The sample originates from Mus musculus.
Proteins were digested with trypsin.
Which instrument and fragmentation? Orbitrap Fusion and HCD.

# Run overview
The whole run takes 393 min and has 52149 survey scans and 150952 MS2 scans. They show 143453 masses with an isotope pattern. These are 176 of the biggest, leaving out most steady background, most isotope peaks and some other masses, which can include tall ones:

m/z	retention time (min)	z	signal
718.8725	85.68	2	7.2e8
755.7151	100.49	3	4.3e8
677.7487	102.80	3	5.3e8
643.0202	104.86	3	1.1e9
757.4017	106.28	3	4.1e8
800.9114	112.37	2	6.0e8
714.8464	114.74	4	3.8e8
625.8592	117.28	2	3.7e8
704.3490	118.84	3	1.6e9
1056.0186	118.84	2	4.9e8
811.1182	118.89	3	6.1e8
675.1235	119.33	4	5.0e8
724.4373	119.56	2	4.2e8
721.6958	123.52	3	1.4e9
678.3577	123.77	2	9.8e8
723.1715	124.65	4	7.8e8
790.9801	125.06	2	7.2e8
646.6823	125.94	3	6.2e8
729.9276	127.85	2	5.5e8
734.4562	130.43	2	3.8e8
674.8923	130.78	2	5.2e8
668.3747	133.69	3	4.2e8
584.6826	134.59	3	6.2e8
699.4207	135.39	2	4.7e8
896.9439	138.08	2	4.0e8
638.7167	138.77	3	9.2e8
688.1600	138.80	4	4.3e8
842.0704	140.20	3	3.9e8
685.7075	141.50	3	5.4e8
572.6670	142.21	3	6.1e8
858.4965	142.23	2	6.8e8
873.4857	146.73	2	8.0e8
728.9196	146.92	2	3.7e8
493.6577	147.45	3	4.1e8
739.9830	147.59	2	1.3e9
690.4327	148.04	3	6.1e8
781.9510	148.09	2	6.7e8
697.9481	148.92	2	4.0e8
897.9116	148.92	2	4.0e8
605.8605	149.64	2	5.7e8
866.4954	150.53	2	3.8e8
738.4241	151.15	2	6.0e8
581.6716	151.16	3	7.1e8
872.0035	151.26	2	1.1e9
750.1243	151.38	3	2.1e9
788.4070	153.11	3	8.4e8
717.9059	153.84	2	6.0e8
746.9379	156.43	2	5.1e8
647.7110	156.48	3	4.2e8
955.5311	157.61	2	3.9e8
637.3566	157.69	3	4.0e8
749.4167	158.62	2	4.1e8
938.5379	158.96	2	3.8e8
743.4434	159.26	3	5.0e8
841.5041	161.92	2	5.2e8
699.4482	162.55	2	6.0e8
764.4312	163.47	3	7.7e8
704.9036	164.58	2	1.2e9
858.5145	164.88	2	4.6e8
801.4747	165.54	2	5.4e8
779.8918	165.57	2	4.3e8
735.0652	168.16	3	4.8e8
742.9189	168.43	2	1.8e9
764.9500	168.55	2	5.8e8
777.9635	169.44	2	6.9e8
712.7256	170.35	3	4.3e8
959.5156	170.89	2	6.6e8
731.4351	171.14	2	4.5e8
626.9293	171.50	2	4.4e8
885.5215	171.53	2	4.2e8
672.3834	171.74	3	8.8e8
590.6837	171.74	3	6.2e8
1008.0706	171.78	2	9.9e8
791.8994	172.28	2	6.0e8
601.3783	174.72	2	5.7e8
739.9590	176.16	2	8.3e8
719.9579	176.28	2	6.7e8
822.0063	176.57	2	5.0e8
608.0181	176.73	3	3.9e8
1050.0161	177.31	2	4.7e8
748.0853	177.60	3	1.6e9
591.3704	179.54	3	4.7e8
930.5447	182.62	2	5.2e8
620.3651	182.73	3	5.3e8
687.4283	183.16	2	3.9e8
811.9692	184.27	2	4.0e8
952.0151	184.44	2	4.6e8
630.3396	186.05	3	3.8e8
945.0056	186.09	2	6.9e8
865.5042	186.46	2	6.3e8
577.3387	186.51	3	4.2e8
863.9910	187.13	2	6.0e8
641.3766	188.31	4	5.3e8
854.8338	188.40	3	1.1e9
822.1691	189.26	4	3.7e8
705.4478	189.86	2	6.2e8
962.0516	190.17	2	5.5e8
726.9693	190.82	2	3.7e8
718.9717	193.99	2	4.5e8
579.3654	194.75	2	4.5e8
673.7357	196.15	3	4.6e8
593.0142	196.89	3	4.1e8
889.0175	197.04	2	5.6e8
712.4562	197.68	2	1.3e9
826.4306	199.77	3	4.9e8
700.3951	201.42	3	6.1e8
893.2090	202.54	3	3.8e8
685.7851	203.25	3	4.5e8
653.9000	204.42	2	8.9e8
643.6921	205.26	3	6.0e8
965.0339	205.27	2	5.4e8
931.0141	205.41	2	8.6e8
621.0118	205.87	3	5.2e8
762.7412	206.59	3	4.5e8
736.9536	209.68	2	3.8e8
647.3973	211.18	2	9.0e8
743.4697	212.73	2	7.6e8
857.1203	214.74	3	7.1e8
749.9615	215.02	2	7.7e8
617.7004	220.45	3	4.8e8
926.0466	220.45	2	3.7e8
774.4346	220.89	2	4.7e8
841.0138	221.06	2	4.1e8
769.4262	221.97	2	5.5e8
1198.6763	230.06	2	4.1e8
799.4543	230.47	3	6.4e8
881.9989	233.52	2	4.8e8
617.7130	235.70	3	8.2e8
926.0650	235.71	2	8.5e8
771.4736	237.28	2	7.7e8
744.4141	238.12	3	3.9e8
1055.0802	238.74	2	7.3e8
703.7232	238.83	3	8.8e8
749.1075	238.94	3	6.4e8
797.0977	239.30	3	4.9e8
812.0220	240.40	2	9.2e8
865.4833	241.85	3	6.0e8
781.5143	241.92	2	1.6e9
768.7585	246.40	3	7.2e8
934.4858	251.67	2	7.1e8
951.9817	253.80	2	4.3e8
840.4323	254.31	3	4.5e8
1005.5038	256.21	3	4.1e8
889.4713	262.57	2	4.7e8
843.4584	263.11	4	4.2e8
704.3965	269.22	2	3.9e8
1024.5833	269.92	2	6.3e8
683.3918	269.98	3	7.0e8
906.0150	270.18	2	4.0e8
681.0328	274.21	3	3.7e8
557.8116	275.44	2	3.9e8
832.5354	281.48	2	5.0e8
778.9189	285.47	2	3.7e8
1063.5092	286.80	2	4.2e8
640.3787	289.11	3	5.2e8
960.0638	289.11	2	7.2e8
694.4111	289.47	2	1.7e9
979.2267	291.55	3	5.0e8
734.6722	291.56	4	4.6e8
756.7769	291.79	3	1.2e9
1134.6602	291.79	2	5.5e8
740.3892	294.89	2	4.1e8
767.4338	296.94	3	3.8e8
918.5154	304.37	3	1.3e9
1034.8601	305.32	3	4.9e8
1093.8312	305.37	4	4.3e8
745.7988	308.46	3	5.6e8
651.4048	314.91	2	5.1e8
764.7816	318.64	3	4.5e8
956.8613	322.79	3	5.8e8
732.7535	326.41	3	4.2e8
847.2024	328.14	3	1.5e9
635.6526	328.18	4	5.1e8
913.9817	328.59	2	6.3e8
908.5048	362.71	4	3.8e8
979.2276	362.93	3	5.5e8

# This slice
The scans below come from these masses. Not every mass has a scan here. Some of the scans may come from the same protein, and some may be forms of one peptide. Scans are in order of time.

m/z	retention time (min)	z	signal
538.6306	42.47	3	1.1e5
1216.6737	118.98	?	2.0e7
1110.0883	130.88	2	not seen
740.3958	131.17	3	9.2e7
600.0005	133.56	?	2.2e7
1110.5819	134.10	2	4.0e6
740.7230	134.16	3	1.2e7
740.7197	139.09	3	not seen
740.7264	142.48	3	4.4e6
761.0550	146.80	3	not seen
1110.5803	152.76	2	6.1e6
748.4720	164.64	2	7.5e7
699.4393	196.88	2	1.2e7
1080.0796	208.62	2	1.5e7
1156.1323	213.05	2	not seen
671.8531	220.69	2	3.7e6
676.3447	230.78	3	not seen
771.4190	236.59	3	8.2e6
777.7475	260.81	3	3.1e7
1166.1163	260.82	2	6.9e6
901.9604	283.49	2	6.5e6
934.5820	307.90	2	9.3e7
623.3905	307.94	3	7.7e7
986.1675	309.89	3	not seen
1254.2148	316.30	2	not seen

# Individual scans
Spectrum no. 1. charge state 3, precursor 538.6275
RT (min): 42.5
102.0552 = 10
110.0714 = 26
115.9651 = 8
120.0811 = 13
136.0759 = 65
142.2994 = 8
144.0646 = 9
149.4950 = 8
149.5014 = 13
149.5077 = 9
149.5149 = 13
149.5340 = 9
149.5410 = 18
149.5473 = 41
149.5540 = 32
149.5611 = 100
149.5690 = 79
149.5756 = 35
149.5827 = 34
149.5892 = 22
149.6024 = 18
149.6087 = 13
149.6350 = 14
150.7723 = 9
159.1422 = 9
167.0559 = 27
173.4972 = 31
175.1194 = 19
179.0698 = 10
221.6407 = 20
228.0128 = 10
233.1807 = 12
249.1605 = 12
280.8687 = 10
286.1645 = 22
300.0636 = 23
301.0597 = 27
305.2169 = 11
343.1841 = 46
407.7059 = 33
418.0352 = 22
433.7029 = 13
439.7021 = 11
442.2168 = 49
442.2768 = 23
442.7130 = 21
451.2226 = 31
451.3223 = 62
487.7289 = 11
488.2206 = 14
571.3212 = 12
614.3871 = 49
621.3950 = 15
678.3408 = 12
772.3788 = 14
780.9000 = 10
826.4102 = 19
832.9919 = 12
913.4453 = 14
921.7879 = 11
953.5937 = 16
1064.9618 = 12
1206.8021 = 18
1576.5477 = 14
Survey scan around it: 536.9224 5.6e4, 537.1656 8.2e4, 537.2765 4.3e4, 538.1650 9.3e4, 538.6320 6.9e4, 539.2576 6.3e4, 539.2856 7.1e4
First choice: [TMTpro]-HENESVYK[TMTpro]
Probability: 0.90
Other contenders: -
Protein: Importin subunit alpha-1 (Kpna2, P52293)
Explained peaks: {"451.3223": "y1", "614.3871": "y2", "442.2768": "b1", "221.6407": "b1²⁺", "571.3212": "b2", "286.1645": "b2²⁺", "343.1841": "b3²⁺", "407.7059": "b4²⁺", "451.2226": "b5²⁺", "442.2168": "b5-H2O²⁺", "442.7130": "b5-NH3²⁺", "102.0552": "E immonium", "110.0714": "H immonium", "136.0759": "Y immonium", "305.2169": "cleaved tag"}

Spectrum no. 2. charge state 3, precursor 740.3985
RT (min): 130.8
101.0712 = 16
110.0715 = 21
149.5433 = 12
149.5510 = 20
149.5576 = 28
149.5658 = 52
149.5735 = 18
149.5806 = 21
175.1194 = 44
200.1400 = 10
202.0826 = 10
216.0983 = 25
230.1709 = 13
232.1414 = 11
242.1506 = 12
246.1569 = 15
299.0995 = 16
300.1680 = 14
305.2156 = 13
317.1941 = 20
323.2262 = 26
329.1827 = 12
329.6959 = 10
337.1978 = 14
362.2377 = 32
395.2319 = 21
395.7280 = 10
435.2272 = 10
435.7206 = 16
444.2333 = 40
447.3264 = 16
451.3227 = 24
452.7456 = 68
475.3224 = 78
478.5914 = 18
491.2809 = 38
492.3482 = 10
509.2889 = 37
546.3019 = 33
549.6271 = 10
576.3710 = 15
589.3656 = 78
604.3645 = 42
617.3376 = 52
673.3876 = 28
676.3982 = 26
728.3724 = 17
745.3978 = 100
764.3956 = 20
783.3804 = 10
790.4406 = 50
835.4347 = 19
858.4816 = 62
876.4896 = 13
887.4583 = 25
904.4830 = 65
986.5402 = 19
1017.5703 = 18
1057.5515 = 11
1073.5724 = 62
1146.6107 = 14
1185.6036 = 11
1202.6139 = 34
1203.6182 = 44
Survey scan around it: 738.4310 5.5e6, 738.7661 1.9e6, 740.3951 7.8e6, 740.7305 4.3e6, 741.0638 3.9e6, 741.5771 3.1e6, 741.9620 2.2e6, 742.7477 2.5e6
First choice: [TMTpro]-GINSNNLESQLQATQAAR
Probability: 0.99
Other contenders: -
Protein: Importin subunit alpha-1 (Kpna2, P52293)
Explained peaks: {"175.1194": "y1", "246.1569": "y2", "317.1941": "y3", "546.3019": "y5", "617.3376": "y6", "745.3978": "y7", "858.4816": "y8", "986.5402": "y9", "1073.5724": "y10", "1202.6139": "y11", "362.2377": "b1", "475.3224": "b2", "589.3656": "b3", "676.3982": "b4", "790.4406": "b5", "904.4830": "b6", "1017.5703": "b7", "1146.6107": "b8", "300.1680": "y3-NH3", "728.3724": "y7-NH3", "887.4583": "b6-NH3", "447.3264": "a2", "876.4896": "a6", "202.0826": "internal-NS", "216.0983": "internal-SQ", "242.1506": "internal-QL", "329.1827": "internal-SQL", "101.0712": "Q immonium", "305.2156": "cleaved tag", "1203.6182": "y11 iso1"}

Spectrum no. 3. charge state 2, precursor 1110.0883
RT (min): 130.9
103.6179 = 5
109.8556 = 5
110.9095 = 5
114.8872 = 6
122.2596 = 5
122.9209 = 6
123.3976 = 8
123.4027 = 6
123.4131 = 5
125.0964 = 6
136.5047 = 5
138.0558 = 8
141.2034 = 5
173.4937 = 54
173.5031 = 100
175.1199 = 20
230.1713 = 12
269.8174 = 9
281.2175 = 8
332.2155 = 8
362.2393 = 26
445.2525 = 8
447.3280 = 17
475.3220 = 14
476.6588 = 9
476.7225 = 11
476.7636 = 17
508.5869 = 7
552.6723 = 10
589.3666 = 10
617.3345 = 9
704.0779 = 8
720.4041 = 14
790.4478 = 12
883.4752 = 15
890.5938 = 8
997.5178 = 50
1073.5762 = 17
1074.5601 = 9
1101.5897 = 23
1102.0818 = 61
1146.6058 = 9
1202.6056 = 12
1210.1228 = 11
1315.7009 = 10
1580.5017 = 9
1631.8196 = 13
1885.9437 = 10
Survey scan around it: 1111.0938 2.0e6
The same neutral mass as scan 2, in a different charge state and at about the same time. The peaks in common include that scan's b2, b3, b5, b8, y1, y6, y10 and y11.
First choice: [TMTpro]-GINSNNLESQLQATQAAR
Probability: 0.99
Other contenders: -
Protein: Importin subunit alpha-1 (Kpna2, P52293)
Explained peaks: {"175.1199": "y1", "445.2525": "y4", "617.3345": "y6", "1073.5762": "y10", "1202.6056": "y11", "1315.7009": "y12", "362.2393": "b1", "475.3220": "b2", "589.3666": "b3", "790.4478": "b5", "1146.6058": "b8", "1885.9437": "b15-NH3", "447.3280": "a2", "1101.5897": "prec-NH3²⁺"}

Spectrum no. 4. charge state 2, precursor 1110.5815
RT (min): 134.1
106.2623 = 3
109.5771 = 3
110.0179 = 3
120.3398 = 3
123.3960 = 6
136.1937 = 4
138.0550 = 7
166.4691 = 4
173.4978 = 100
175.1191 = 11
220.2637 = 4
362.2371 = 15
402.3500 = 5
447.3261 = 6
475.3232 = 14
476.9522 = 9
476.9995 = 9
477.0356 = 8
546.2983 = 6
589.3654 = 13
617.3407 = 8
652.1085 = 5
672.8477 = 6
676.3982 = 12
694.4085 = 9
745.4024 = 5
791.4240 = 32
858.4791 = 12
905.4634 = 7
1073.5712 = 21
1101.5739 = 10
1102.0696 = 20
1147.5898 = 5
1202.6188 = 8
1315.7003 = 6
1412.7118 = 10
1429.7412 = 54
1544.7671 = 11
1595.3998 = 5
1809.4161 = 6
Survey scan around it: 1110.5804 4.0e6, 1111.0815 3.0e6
Compared with scan 2, this peptide measures about 0.97 Da heavier. The peaks in common include that scan's b4, y1, y5, y6, y7, y8, y10 and y11. Shifted by that mass: that scan's b5 to 791.4240, b6 to 905.4634, b8 to 1147.5898.
First choice: [TMTpro]-GINSN[Deamidated]NLESQLQATQAAR
Probability: 0.99
Other contenders: -
Protein: Importin subunit alpha-1 (Kpna2, P52293)
Explained peaks: {"175.1191": "y1", "546.2983": "y5", "617.3407": "y6", "745.4024": "y7", "858.4791": "y8", "1073.5712": "y10", "1202.6188": "y11", "1315.7003": "y12", "1429.7412": "y13", "1544.7671": "y14", "362.2371": "b1", "475.3232": "b2", "589.3654": "b3", "676.3982": "b4", "791.4240": "b5", "905.4634": "b6", "1147.5898": "b8", "1412.7118": "y13-NH3", "447.3261": "a2", "1101.5739": "prec-H2O²⁺", "1102.0696": "prec-NH3²⁺"}

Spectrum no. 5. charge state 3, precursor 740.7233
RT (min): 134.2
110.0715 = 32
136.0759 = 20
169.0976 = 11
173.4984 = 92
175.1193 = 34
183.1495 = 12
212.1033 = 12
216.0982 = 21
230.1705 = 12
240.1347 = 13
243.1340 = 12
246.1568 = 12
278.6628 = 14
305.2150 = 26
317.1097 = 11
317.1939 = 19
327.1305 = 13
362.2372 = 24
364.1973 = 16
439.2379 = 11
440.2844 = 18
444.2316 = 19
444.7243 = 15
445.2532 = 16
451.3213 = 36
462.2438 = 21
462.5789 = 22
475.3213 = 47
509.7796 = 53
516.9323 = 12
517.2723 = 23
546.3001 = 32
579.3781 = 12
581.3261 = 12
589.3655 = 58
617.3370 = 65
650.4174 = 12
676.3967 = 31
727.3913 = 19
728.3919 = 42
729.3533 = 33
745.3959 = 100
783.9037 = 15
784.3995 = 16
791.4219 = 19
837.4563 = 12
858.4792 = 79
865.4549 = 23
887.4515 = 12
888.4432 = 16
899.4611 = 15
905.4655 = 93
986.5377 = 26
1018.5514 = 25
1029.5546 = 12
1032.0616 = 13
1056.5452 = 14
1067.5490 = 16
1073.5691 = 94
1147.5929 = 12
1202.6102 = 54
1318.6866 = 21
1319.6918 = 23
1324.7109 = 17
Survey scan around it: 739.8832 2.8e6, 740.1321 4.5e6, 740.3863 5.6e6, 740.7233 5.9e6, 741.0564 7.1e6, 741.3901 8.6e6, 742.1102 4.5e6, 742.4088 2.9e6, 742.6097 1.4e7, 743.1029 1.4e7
The same neutral mass as scan 4, in a different charge state and at about the same time. Shared peaks include that scan's b8, y1, y5, y6, y7, y8, y10 and y11.
First choice: [TMTpro]-GINSN[Deamidated]NLESQLQATQAAR
Probability: 0.95
Other contenders: -
Protein: Importin subunit alpha-1 (Kpna2, P52293)
Explained peaks: {"175.1193": "y1", "246.1568": "y2", "317.1939": "y3", "445.2532": "y4", "546.3001": "y5", "617.3370": "y6", "745.3959": "y7", "858.4792": "y8", "986.5377": "y9", "1073.5691": "y10", "1202.6102": "y11", "362.2372": "b1", "475.3213": "b2", "589.3655": "b3", "676.3967": "b4", "791.4219": "b5", "905.4655": "b6", "1018.5514": "b7", "1147.5929": "b8", "727.3913": "y7-H2O", "364.1973": "y7-H2O²⁺", "1056.5452": "y10-NH3", "887.4515": "b6-H2O", "888.4432": "b6-NH3", "216.0982": "internal-SQ", "243.1340": "internal-LE", "317.1097": "internal-NSN[Deamidated]", "305.2150": "cleaved tag"}

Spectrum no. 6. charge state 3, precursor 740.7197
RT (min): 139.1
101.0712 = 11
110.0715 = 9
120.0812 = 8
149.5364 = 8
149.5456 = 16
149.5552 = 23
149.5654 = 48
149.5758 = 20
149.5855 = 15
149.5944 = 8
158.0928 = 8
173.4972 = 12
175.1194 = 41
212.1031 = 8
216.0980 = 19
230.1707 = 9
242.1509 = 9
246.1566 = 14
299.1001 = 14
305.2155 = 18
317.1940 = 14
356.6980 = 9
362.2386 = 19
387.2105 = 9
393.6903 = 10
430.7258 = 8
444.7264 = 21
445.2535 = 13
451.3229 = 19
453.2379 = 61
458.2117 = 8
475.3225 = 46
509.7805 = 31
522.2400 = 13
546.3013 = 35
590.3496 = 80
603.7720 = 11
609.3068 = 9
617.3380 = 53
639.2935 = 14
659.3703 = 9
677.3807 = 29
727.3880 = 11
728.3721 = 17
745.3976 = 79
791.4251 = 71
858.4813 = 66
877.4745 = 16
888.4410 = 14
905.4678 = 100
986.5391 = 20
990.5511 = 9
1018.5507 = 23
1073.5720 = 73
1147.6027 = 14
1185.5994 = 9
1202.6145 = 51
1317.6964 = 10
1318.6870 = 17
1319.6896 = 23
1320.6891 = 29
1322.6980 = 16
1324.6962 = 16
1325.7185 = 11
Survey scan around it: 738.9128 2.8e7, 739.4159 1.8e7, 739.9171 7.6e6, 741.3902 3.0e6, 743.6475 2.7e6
Same precursor as scan 5, but 5 min later. A modification may sit on another residue here, which would move the fragments between the two sites. Recurring here: that scan's y4, y5, y6, y7, y8, y9, y10 and y11.
First choice: [TMTpro]-GIN[Deamidated]SNNLESQLQATQAAR
Probability: 0.99
Other contenders: -
Protein: Importin subunit alpha-1 (Kpna2, P52293)
Explained peaks: {"175.1194": "y1", "246.1566": "y2", "317.1940": "y3", "445.2535": "y4", "546.3013": "y5", "617.3380": "y6", "745.3976": "y7", "858.4813": "y8", "986.5391": "y9", "1073.5720": "y10", "1202.6145": "y11", "362.2386": "b1", "475.3225": "b2", "590.3496": "b3", "677.3807": "b4", "791.4251": "b5", "905.4678": "b6", "1018.5507": "b7", "1147.6027": "b8", "158.0928": "y1-NH3", "727.3880": "y7-H2O", "728.3721": "y7-NH3", "1185.5994": "y11-NH3", "659.3703": "b4-H2O", "888.4410": "b6-NH3", "877.4745": "a6", "990.5511": "a7", "216.0980": "internal-SQ", "242.1509": "internal-QL", "101.0712": "Q immonium", "305.2155": "cleaved tag"}

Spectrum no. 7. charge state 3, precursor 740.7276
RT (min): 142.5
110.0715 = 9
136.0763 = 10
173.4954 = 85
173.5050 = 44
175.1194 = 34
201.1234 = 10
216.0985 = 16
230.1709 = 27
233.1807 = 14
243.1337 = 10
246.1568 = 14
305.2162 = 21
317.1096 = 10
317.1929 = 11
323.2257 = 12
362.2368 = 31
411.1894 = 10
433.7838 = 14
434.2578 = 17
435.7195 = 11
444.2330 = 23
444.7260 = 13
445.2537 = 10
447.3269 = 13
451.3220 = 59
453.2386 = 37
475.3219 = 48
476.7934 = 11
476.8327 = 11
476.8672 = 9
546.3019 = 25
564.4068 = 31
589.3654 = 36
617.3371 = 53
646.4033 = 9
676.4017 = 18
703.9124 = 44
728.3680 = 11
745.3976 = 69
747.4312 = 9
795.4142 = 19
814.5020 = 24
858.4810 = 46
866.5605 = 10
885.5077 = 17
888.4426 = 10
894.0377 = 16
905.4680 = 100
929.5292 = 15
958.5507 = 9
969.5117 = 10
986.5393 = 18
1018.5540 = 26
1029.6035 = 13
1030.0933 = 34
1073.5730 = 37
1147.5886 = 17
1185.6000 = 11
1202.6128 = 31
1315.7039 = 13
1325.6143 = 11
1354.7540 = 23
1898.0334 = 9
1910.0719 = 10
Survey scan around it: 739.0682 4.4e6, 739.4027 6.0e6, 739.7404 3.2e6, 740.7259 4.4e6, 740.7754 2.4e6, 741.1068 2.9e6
The same neutral mass as scan 4, in a different charge state, but 8 min later. A modification may sit on another residue here, which would move the fragments between the two sites. The peaks in common include scan 4's y1, y5, y6, y7, y8, y10, y11 and y12.
First choice: [TMTpro]-GINSNN[Deamidated]LESQLQATQAAR
Probability: 0.85
Other contenders: [TMTpro]-GINSN[Deamidated]NLESQLQATQAAR (prob. 0.10)
Same sequence; the site is what is uncertain.
Protein: Importin subunit alpha-1 (Kpna2, P52293)
Explained peaks (first sequence): {"175.1194": "y1", "246.1568": "y2", "317.1929": "y3", "445.2537": "y4", "546.3019": "y5", "617.3371": "y6", "745.3976": "y7", "858.4810": "y8", "986.5393": "y9", "1073.5730": "y10", "1202.6128": "y11", "1315.7039": "y12", "362.2368": "b1", "475.3219": "b2", "589.3654": "b3", "676.4017": "b4", "905.4680": "b6", "1018.5540": "b7", "1147.5886": "b8", "728.3680": "y7-NH3", "969.5117": "y9-NH3", "1185.6000": "y11-NH3", "888.4426": "b6-NH3", "447.3269": "a2", "216.0985": "internal-SQ", "243.1337": "internal-LE", "317.1096": "internal-SNN[Deamidated]", "305.2162": "cleaved tag"}

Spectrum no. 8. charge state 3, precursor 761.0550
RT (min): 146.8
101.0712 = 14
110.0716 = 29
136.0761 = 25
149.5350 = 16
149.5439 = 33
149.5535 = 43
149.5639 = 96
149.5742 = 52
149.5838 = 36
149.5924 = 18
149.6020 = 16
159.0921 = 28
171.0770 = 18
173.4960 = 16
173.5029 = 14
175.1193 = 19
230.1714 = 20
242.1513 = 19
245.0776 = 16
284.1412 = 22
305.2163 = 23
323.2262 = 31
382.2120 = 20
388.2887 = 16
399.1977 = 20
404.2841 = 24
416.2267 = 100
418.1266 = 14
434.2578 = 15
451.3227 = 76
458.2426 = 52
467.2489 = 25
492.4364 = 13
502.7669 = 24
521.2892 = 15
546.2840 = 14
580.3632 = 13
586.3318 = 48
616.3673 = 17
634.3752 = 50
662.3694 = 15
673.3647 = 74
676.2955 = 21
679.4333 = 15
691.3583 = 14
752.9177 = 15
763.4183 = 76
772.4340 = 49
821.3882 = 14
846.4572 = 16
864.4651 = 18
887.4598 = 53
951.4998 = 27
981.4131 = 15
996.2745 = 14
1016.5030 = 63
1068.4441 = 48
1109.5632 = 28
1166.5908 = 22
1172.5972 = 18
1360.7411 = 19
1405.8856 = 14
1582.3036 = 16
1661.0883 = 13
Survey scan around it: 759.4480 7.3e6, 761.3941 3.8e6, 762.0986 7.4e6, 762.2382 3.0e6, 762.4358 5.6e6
First choice: [TMTpro]-ESLETSASGVEDVSGLPSGR
Probability: 0.99
Other contenders: -
Protein: Aggrecan core protein (Acan, Q61282)
Explained peaks: {"175.1193": "y1", "416.2267": "y4", "586.3318": "y6", "673.3647": "y7", "772.4340": "y8", "887.4598": "y9", "1016.5030": "y10", "1172.5972": "y12", "434.2578": "b1", "521.2892": "b2", "634.3752": "b3", "763.4183": "b4", "864.4651": "b5", "951.4998": "b6", "1109.5632": "b8", "1166.5908": "b9", "399.1977": "y4-NH3", "616.3673": "b3-H2O", "846.4572": "b5-H2O", "305.2163": "cleaved tag"}

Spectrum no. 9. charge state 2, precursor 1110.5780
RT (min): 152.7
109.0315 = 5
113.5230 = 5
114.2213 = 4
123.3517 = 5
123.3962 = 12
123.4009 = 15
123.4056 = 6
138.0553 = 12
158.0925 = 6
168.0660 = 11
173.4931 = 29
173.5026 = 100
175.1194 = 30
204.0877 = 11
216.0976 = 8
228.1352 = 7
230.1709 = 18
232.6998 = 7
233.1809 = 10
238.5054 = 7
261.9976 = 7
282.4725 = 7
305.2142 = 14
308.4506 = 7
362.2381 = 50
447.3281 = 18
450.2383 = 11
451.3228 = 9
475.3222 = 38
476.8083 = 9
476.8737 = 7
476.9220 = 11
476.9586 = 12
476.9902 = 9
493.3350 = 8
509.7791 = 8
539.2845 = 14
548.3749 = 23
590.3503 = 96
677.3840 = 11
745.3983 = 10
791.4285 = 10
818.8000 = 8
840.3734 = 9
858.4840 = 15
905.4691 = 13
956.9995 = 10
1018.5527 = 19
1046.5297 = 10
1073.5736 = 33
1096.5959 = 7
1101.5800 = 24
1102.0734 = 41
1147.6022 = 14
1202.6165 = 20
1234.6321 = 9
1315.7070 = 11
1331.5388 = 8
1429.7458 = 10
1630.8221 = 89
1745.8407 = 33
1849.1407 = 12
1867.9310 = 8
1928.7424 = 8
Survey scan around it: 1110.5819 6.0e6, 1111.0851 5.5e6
Same neutral mass as scan 6, at another charge, but 14 min later. The peaks in common include scan 6's b6, b7, b8, y1, y7, y8, y10 and y11.
First choice: [TMTpro]-GIN[Deamidated]SNNLESQLQATQAAR
Probability: 0.99
Other contenders: -
Protein: Importin subunit alpha-1 (Kpna2, P52293)
Explained peaks: {"175.1194": "y1", "745.3983": "y7", "858.4840": "y8", "1073.5736": "y10", "1202.6165": "y11", "1315.7070": "y12", "1429.7458": "y13", "1630.8221": "y15", "1745.8407": "y16", "362.2381": "b1", "475.3222": "b2", "590.3503": "b3", "677.3840": "b4", "791.4285": "b5", "905.4691": "b6", "1018.5527": "b7", "1147.6022": "b8", "1234.6321": "b9", "158.0925": "y1-NH3", "447.3281": "a2", "1101.5800": "prec-H2O²⁺", "1102.0734": "prec-NH3²⁺", "216.0976": "internal-SQ", "228.1352": "internal-NL", "305.2142": "cleaved tag"}

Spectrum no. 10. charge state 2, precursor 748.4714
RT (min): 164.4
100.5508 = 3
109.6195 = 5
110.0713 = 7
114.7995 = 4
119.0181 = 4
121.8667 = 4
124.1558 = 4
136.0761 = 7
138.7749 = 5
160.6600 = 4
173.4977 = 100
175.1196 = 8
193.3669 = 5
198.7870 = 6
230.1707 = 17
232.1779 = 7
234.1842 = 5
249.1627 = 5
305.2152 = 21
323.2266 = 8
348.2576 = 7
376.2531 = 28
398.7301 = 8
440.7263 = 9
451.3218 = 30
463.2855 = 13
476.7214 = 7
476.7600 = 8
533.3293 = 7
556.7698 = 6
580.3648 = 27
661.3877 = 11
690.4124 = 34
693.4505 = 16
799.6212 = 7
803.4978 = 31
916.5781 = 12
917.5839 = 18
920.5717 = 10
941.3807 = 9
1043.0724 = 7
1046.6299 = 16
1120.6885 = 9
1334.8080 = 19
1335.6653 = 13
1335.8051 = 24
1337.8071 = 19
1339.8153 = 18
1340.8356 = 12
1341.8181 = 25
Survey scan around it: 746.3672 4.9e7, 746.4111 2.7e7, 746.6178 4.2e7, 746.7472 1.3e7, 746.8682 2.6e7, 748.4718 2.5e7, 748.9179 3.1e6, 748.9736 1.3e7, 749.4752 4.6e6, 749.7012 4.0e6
First choice: [TMTpro]-ASLNLIEK[TMTpro]
Probability: 0.99
Other contenders: -
Protein: Importin subunit alpha-1 (Kpna2, P52293)
Explained peaks: {"451.3218": "y1", "580.3648": "y2", "693.4505": "y3", "920.5717": "y5", "1120.6885": "y7", "376.2531": "b1", "463.2855": "b2", "690.4124": "b4", "803.4978": "b5", "916.5781": "b6", "348.2576": "a1", "305.2152": "cleaved tag"}

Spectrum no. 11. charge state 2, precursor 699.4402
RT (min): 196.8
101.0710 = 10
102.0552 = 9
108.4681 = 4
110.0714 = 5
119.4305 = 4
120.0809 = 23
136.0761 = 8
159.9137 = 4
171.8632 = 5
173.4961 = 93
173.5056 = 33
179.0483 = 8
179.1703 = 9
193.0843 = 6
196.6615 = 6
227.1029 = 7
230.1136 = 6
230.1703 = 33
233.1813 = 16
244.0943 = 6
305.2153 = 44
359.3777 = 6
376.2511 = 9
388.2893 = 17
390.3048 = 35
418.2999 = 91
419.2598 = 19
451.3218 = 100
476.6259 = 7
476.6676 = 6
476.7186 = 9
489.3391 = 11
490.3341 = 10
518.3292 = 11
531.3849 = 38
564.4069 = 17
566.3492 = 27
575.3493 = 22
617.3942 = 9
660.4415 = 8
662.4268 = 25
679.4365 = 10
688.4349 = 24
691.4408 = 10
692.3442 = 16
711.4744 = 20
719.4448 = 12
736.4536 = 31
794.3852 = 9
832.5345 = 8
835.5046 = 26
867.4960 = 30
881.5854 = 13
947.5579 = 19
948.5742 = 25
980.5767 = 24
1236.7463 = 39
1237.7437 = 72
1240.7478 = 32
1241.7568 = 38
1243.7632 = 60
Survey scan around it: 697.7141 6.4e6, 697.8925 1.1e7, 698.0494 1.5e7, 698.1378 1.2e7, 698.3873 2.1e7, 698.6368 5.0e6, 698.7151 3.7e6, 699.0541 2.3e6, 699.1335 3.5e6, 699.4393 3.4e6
First choice: [TMTpro]-IIMGLDK[TMTpro]
Probability: 0.99
Other contenders: -
Protein: Nuclear cap-binding protein subunit 2 (Ncbp2, Q9CQ49)
Explained peaks: {"451.3218": "y1", "566.3492": "y2", "679.4365": "y3", "736.4536": "y4", "867.4960": "y5", "980.5767": "y6", "418.2999": "b1", "531.3849": "b2", "662.4268": "b3", "719.4448": "b4", "832.5345": "b5", "947.5579": "b6", "390.3048": "a1", "305.2153": "cleaved tag"}
Further peaks fit a co-eluting peptide: [TMTpro]-NVGIFLK[TMTpro] (2+), giving b2 518.3292, y2 564.4069, b3 575.3493, b4 688.4349, y3 711.4744, b5 835.5046, y5 881.5854

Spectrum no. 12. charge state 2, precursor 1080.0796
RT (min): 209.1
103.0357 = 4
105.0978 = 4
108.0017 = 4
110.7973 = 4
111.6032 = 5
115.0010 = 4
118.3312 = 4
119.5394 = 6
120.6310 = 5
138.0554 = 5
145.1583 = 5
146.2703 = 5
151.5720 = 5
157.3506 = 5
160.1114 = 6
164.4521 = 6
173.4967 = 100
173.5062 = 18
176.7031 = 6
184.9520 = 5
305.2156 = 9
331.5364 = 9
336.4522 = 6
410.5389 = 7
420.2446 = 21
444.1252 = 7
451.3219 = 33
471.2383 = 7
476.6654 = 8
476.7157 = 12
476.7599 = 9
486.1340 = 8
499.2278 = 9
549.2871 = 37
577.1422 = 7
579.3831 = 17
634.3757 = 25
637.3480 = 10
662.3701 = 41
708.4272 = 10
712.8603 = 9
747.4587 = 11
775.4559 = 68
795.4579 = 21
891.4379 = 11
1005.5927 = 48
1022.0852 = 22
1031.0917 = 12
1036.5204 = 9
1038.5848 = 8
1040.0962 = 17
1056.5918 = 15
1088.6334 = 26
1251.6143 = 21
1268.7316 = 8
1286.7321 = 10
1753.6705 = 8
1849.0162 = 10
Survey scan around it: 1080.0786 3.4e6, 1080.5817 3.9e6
First choice: [TMTpro]-DENIDVAENLYQK[TMTpro]
Probability: 0.65
Other contenders: -
Protein: Glycoprotein-N-acetylgalactosamine 3-beta-galactosyltransferase 1 (C1galt1, Q9JJ06), if the peptide is right
Explained peaks: {"451.3219": "y1", "579.3831": "y2", "1268.7316": "y8", "420.2446": "b1", "549.2871": "b2", "891.4379": "b5", "305.2156": "cleaved tag"}

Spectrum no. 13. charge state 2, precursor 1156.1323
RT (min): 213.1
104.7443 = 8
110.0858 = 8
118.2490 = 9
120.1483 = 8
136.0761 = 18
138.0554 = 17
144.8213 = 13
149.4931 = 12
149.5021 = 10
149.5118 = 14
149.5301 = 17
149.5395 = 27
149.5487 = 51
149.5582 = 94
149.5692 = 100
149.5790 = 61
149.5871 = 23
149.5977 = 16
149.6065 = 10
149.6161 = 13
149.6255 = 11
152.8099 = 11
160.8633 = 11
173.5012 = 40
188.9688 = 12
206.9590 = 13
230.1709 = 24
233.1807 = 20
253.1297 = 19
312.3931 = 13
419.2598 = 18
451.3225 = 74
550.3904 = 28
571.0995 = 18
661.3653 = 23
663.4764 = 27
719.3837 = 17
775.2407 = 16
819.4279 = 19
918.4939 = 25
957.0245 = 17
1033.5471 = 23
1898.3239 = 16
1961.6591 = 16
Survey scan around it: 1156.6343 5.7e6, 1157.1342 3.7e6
First choice: [TMTpro]-NNQGTVNWSVEDIVK[TMTpro]
Probability: 0.99
Other contenders: -
Protein: Importin subunit alpha-1 (Kpna2, P52293)
Explained peaks: {"451.3225": "y1", "550.3904": "y2", "663.4764": "y3", "419.2598": "b1", "661.3653": "b3", "819.4279": "b5", "918.4939": "b6"}

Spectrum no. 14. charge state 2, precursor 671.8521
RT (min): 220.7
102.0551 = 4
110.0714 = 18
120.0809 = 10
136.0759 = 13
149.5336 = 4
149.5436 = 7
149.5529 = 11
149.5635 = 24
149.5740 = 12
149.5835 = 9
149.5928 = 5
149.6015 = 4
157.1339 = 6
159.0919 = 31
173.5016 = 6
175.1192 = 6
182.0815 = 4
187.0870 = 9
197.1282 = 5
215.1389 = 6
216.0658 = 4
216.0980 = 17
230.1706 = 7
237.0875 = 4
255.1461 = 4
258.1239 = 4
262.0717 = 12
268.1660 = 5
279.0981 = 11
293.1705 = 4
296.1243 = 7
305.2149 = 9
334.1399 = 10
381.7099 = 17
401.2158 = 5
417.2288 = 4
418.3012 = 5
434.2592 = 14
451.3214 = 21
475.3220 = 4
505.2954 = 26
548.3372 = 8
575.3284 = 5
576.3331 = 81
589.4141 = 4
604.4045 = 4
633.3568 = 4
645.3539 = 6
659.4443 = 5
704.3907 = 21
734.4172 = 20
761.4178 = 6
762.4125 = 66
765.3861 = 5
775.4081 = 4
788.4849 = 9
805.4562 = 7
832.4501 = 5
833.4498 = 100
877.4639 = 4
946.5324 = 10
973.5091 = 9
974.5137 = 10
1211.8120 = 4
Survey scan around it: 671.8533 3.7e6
First choice: [TMTpro]-EAAWAITNY
Probability: 0.99
Other contenders: -
Protein: Importin subunit alpha-1 (Kpna2, P52293)
Explained peaks: {"182.0815": "y1", "296.1243": "y2", "434.2592": "b1", "505.2954": "b2", "576.3331": "b3", "762.4125": "b4", "833.4498": "b5", "946.5324": "b6", "279.0981": "y2-NH3", "548.3372": "a3", "734.4172": "a4", "805.4562": "a5", "197.1282": "internal-IT-H2O", "215.1389": "internal-IT", "216.0980": "internal-TN", "258.1239": "internal-AW", "102.0551": "E immonium", "136.0759": "Y immonium", "159.0919": "W immonium", "305.2149": "cleaved tag"}

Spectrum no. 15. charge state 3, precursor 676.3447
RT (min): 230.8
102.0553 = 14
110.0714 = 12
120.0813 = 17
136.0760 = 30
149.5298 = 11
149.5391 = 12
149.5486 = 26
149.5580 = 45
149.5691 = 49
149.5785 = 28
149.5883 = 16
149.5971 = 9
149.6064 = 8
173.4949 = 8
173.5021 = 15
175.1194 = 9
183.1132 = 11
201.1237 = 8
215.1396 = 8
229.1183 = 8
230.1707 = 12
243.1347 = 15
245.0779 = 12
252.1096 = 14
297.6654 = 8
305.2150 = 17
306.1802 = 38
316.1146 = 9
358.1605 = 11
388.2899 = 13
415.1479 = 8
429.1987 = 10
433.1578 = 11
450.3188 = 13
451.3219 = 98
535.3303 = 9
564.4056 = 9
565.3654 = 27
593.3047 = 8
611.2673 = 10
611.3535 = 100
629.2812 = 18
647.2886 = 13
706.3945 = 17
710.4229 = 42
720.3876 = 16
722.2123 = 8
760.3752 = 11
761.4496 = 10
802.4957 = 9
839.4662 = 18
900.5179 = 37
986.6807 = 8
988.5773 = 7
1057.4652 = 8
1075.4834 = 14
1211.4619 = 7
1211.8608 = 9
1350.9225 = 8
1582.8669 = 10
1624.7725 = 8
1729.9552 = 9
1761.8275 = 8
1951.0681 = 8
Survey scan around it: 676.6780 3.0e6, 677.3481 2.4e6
First choice: TSDETLLEDAIEVC[Carbamidomethyl]K[TMTpro]
Probability: 0.99
Other contenders: -
Protein: Ubiquitin carboxyl-terminal hydrolase isozyme L3 (Uchl3, Q9JKB1)
Explained peaks: {"451.3219": "y1", "611.3535": "y2", "306.1802": "y2²⁺", "710.4229": "y3", "839.4662": "y4", "433.1578": "b4", "647.2886": "b6", "760.3752": "b7", "1075.4834": "b10", "297.6654": "y2-NH3²⁺", "415.1479": "b4-H2O", "629.2812": "b6-H2O", "1057.4652": "b10-H2O", "316.1146": "internal-EDA", "358.1605": "internal-LED", "429.1987": "internal-LEDA", "102.0553": "E immonium", "305.2150": "cleaved tag"}

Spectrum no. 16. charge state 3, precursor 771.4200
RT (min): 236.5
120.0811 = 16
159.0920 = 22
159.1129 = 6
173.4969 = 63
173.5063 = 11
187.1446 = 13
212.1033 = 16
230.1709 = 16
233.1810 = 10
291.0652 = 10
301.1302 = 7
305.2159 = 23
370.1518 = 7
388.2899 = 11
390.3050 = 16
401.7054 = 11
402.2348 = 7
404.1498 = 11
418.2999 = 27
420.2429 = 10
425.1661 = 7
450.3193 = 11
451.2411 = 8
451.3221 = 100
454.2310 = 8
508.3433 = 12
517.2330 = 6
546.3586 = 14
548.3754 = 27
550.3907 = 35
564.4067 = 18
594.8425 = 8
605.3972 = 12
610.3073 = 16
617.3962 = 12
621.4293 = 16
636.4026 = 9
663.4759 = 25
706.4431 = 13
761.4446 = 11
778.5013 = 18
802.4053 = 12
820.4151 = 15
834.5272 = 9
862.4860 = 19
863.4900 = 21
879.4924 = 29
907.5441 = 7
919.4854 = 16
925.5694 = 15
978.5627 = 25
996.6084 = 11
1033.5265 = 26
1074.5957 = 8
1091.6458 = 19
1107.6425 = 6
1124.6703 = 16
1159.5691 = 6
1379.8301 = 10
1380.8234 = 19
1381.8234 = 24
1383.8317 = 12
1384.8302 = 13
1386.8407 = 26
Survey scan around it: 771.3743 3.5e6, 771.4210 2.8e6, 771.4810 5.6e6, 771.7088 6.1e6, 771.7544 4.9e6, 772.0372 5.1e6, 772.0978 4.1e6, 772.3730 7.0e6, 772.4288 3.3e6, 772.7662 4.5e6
Against scan 13, the neutral mass is about 0.99 Da heavier. The peaks in common include that scan's y1, y2 and y3. Shifted by that mass: that scan's b1 to 420.2429, b5 to 820.4151, b6 to 919.4854.
First choice: [TMTpro]-N[Deamidated]NQGTVNWSVEDIVK[TMTpro]
Probability: 0.95
Other contenders: -
Protein: Importin subunit alpha-1 (Kpna2, P52293)
Explained peaks: {"451.3221": "y1", "550.3907": "y2", "663.4759": "y3", "778.5013": "y4", "907.5441": "y5", "420.2429": "b1", "820.4151": "b5", "919.4854": "b6", "1033.5265": "b7", "802.4053": "b5-H2O", "159.0920": "W immonium", "305.2159": "cleaved tag"}

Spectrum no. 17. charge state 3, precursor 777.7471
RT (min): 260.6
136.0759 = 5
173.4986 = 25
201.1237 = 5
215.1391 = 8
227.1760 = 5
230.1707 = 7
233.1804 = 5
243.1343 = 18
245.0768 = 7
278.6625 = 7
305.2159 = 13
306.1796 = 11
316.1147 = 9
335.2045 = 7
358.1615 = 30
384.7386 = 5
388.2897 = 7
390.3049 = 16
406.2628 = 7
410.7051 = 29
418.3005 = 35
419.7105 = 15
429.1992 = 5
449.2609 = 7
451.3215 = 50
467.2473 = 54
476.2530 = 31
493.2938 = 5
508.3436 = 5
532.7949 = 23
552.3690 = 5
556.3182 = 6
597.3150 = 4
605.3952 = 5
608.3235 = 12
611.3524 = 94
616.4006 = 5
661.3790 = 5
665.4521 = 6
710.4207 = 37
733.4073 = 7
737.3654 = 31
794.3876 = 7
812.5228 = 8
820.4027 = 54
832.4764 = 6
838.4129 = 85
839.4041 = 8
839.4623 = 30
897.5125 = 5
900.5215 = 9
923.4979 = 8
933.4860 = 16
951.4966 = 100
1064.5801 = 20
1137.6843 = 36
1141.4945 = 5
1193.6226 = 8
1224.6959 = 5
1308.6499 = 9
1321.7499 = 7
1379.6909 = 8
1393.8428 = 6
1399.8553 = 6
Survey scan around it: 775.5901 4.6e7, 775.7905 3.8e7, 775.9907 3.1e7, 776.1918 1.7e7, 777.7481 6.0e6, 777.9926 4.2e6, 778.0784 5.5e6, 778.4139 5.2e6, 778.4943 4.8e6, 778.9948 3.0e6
Compared with scan 15, this peptide measures about 304.21 Da heavier. The peaks in common include scan 15's y1, y2, y2²⁺, y3 and y4. Shifted by that mass: that scan's b4 to 737.3654, b6 to 951.4966, b7 to 1064.5801, b10 to 1379.6909.
First choice: [TMTpro]-TSDETLLEDAIEVC[Carbamidomethyl]K[TMTpro]
Probability: 0.99
Other contenders: -
Protein: Ubiquitin carboxyl-terminal hydrolase isozyme L3 (Uchl3, Q9JKB1)
Explained peaks: {"451.3215": "y1", "611.3524": "y2", "306.1796": "y2²⁺", "710.4207": "y3", "839.4623": "y4", "406.2628": "b1", "493.2938": "b2", "608.3235": "b3", "737.3654": "b4", "838.4129": "b5", "951.4966": "b6", "1064.5801": "b7", "1193.6226": "b8", "1308.6499": "b9", "1379.6909": "b10", "820.4027": "b5-H2O", "933.4860": "b6-H2O", "923.4979": "a6", "215.1391": "internal-TL", "227.1760": "internal-LL", "243.1343": "internal-LE", "245.0768": "internal-DE", "316.1147": "internal-EDA", "358.1615": "internal-LED", "429.1992": "internal-LEDA", "305.2159": "cleaved tag"}

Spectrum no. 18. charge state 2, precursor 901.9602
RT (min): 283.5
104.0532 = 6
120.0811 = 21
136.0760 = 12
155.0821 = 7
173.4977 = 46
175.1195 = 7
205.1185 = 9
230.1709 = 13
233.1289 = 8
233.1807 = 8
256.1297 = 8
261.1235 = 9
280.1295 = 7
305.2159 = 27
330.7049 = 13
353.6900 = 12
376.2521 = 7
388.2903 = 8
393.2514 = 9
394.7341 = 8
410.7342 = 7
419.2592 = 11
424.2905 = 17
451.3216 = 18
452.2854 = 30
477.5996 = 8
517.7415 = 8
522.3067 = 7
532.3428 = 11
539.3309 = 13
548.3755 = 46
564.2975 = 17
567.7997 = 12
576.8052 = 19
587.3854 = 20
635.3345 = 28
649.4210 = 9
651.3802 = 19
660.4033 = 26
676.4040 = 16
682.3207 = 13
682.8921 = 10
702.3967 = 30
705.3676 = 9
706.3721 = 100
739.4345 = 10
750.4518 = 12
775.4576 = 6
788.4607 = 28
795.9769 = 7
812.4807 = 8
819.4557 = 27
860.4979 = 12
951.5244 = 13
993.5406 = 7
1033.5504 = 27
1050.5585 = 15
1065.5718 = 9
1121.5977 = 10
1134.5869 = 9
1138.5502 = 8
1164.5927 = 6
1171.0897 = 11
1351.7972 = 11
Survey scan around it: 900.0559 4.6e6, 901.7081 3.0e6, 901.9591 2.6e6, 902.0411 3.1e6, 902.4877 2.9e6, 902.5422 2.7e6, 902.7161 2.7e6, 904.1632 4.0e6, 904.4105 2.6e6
First choice: [TMTpro]-AFQVQDGAPGTFNF
Probability: 0.80
Other contenders: -
Protein: Importin subunit alpha-1 (Kpna2, P52293), if the peptide is right
Explained peaks: {"280.1295": "y2", "682.3207": "y6", "376.2521": "b1", "651.3802": "b3", "750.4518": "b4", "993.5406": "b6", "1050.5585": "b7", "1121.5977": "b8", "860.4979": "b5-H2O", "120.0811": "F immonium", "305.2159": "cleaved tag"}

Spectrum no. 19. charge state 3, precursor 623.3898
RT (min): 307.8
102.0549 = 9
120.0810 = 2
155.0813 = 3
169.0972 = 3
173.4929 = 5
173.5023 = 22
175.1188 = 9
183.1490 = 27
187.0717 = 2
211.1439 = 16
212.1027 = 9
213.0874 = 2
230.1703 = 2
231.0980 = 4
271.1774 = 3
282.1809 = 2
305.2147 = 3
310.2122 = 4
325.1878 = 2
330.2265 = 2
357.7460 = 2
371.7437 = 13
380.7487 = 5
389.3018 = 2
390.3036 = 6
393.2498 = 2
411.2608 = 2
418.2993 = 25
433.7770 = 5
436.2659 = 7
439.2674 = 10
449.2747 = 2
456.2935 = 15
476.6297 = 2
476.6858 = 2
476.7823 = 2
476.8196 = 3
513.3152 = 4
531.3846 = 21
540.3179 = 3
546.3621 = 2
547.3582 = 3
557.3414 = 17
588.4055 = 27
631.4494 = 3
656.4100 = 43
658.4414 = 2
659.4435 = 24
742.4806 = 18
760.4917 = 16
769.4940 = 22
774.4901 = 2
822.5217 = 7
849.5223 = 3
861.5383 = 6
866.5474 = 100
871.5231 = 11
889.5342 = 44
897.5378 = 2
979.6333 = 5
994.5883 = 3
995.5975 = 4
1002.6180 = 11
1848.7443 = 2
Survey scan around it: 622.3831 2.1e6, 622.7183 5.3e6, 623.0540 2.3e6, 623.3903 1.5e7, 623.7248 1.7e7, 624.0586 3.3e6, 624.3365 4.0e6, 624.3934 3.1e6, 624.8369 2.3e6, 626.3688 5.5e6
First choice: [TMTpro]-LLGATELPIVTPALR
Probability: 0.99
Other contenders: -
Protein: Importin subunit alpha-1 (Kpna2, P52293)
Explained peaks: {"175.1188": "y1", "456.2935": "y4", "557.3414": "y5", "656.4100": "y6", "769.4940": "y7", "866.5474": "y8", "433.7770": "y8²⁺", "979.6333": "y9", "418.2993": "b1", "531.3846": "b2", "588.4055": "b3", "659.4435": "b4", "760.4917": "b5", "889.5342": "b6", "1002.6180": "b7", "271.1774": "y2-NH3", "439.2674": "y4-NH3", "540.3179": "y5-NH3", "849.5223": "y8-NH3", "742.4806": "b5-H2O", "871.5231": "b6-H2O", "390.3036": "a1", "631.4494": "a4", "861.5383": "a6", "169.0972": "internal-PA", "183.1490": "internal-LP-CO", "211.1439": "internal-LP", "213.0874": "internal-TE-H2O", "231.0980": "internal-TE", "282.1809": "internal-PAL", "310.2122": "internal-PIV", "411.2608": "internal-PIVT", "102.0549": "E immonium", "305.2147": "cleaved tag"}

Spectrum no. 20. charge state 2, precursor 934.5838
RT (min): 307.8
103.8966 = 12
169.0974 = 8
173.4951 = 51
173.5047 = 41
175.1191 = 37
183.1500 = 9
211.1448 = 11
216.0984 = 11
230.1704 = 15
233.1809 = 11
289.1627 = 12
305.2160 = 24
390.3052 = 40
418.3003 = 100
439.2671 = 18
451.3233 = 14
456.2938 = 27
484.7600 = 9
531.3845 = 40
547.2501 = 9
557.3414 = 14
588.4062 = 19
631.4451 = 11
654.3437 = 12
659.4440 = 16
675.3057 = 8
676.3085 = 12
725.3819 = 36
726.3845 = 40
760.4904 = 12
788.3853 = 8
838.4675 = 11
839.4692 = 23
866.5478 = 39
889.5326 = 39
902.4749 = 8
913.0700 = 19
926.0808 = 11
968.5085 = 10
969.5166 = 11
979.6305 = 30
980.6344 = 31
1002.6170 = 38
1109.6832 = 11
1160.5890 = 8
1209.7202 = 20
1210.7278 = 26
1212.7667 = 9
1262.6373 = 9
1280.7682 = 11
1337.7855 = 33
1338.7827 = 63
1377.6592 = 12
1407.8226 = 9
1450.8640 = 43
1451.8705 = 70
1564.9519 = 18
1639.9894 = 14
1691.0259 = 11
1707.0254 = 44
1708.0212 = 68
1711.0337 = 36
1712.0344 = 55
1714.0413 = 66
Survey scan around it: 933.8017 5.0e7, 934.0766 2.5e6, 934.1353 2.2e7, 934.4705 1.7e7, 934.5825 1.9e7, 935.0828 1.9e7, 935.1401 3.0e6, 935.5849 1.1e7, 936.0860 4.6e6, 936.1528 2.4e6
Same neutral mass as scan 19, in a different charge state and at about the same time. The peaks in common include that scan's b5, b6, b7, y1, y4, y5, y8 and y9.
First choice: [TMTpro]-LLGATELPIVTPALR
Probability: 0.99
Other contenders: -
Protein: Importin subunit alpha-1 (Kpna2, P52293)
Explained peaks: {"175.1191": "y1", "456.2938": "y4", "557.3414": "y5", "866.5478": "y8", "979.6305": "y9", "1209.7202": "y11", "1280.7682": "y12", "1337.7855": "y13", "1450.8640": "y14", "418.3003": "b1", "531.3845": "b2", "588.4062": "b3", "659.4440": "b4", "760.4904": "b5", "889.5326": "b6", "1002.6170": "b7", "439.2671": "y4-NH3", "390.3052": "a1", "631.4451": "a4", "305.2160": "cleaved tag", "980.6344": "y9 iso1", "1210.7278": "y11 iso1", "1451.8705": "y14 iso1"}
Further peaks fit a co-eluting peptide: [TMTpro]-DFSALESQLQDTQELLQEENR (3+), giving y2 289.1627, y4 547.2501, b3 654.3437, y5 675.3057, b4 725.3819, b5 838.4675

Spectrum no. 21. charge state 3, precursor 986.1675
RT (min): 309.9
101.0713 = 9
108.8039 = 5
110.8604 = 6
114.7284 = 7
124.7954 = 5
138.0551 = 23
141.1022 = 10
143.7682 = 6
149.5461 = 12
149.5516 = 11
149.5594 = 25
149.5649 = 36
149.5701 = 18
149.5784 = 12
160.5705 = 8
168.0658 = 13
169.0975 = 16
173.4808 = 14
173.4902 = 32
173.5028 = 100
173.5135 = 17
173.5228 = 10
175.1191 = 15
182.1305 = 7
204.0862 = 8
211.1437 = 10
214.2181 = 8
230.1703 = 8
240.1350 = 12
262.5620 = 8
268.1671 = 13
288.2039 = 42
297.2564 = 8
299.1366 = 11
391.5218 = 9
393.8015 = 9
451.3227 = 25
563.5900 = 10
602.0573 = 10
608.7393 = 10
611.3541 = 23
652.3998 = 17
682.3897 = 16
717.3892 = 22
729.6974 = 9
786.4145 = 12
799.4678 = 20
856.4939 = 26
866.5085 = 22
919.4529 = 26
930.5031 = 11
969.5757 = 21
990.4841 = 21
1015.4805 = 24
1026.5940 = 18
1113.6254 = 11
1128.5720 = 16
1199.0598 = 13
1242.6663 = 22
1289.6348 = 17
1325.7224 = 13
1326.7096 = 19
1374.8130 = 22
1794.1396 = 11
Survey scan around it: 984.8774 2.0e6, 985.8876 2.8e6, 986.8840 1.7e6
First choice: [TMTpro]-FSLFGLGSEPAAGEAEVASDGGTVDLR
Probability: 0.99
Other contenders: -
Protein: Golgi-resident adenosine 3',5'-bisphosphate 3'-phosphatase (Bpnt2, Q80V26)
Explained peaks: {"175.1191": "y1", "288.2039": "y2", "717.3892": "y7", "919.4529": "y9", "990.4841": "y10", "1289.6348": "y13", "652.3998": "b3", "799.4678": "b4", "856.4939": "b5", "969.5757": "b6", "1026.5940": "b7", "1113.6254": "b8", "1242.6663": "b9", "240.1350": "internal-PAA"}

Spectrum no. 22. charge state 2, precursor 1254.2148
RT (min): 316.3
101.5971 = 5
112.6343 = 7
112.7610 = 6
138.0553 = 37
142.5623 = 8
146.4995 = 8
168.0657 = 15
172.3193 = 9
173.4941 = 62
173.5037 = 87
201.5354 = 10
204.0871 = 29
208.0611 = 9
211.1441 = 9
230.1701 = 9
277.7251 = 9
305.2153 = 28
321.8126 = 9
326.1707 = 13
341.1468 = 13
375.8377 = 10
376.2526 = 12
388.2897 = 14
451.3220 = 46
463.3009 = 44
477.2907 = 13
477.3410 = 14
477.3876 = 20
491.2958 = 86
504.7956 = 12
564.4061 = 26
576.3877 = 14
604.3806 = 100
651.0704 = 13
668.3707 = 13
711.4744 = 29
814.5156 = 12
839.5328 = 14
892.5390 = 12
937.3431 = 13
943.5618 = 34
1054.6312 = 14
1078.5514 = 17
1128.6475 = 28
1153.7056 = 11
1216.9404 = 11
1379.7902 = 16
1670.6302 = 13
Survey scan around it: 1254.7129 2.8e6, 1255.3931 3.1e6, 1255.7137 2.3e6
First choice: [TMTpro]-WLPLEANPEVTNQFLK[TMTpro]
Probability: 0.99
Other contenders: -
Protein: Ubiquitin carboxyl-terminal hydrolase isozyme L3 (Uchl3, Q9JKB1) (or a close relative)
Explained peaks: {"451.3220": "y1", "564.4061": "y2", "711.4744": "y3", "839.5328": "y4", "1054.6312": "y6", "1153.7056": "y7", "1379.7902": "y9", "491.2958": "b1", "604.3806": "b2", "814.5156": "b4", "943.5618": "b5", "1128.6475": "b7", "463.3009": "a1", "576.3877": "a2", "211.1441": "internal-LP", "326.1707": "internal-PEV", "341.1468": "internal-NPE", "305.2153": "cleaved tag"}

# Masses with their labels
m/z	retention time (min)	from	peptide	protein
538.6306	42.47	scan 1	[TMTpro]-HENESVYK[TMTpro]	Kpna2
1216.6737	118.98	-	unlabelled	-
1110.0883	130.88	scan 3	[TMTpro]-GINSNNLESQLQATQAAR	Kpna2
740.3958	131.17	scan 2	[TMTpro]-GINSNNLESQLQATQAAR	Kpna2
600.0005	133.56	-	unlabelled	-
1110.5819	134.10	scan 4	[TMTpro]-GINSN[Deamidated]NLESQLQATQAAR	Kpna2
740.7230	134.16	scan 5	[TMTpro]-GINSN[Deamidated]NLESQLQATQAAR	Kpna2
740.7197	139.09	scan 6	[TMTpro]-GIN[Deamidated]SNNLESQLQATQAAR	Kpna2
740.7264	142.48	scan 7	[TMTpro]-GINSNN[Deamidated]LESQLQATQAAR (site uncertain)	Kpna2
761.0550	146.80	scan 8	[TMTpro]-ESLETSASGVEDVSGLPSGR	Acan
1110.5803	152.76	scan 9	[TMTpro]-GIN[Deamidated]SNNLESQLQATQAAR	Kpna2
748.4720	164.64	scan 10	[TMTpro]-ASLNLIEK[TMTpro]	Kpna2
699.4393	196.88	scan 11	[TMTpro]-IIMGLDK[TMTpro]	Ncbp2
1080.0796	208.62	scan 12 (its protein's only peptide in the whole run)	[TMTpro]-DENIDVAENLYQK[TMTpro] (uncertain)	C1galt1, if the peptide is right (rests on one peptide)
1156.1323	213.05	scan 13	[TMTpro]-NNQGTVNWSVEDIVK[TMTpro]	Kpna2
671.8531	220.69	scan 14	[TMTpro]-EAAWAITNY	Kpna2
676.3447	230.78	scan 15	TSDETLLEDAIEVC[Carbamidomethyl]K[TMTpro]	Uchl3
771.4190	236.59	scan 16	[TMTpro]-N[Deamidated]NQGTVNWSVEDIVK[TMTpro]	Kpna2
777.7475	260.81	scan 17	[TMTpro]-TSDETLLEDAIEVC[Carbamidomethyl]K[TMTpro]	Uchl3
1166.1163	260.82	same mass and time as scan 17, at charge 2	[TMTpro]-TSDETLLEDAIEVC[Carbamidomethyl]K[TMTpro]	Uchl3
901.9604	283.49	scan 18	[TMTpro]-AFQVQDGAPGTFNF (uncertain)	Kpna2, if the peptide is right
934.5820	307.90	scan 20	[TMTpro]-LLGATELPIVTPALR	Kpna2
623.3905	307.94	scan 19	[TMTpro]-LLGATELPIVTPALR	Kpna2
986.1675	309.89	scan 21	[TMTpro]-FSLFGLGSEPAAGEAEVASDGGTVDLR	Bpnt2
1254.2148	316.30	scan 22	[TMTpro]-WLPLEANPEVTNQFLK[TMTpro]	Uchl3 (or a close relative)

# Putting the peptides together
- Scans 1, 2, 3, 4, 5, 6, 7, 9, 10, 13, 14, 16, 19 and 20: 6 peptides of Importin subunit alpha-1 (Kpna2, P52293). These scans cover residues 69-101, 301-315, 396-404 and 479-494 of its 529 residues. Scan 18 may belong here too.
- Scans 15, 17 and 22: 2 peptides of Ubiquitin carboxyl-terminal hydrolase isozyme L3 (Uchl3, Q9JKB1). These scans cover residues 6-21 and 196-210 of its 230 residues. 1 of the peptides could also come from a close relative.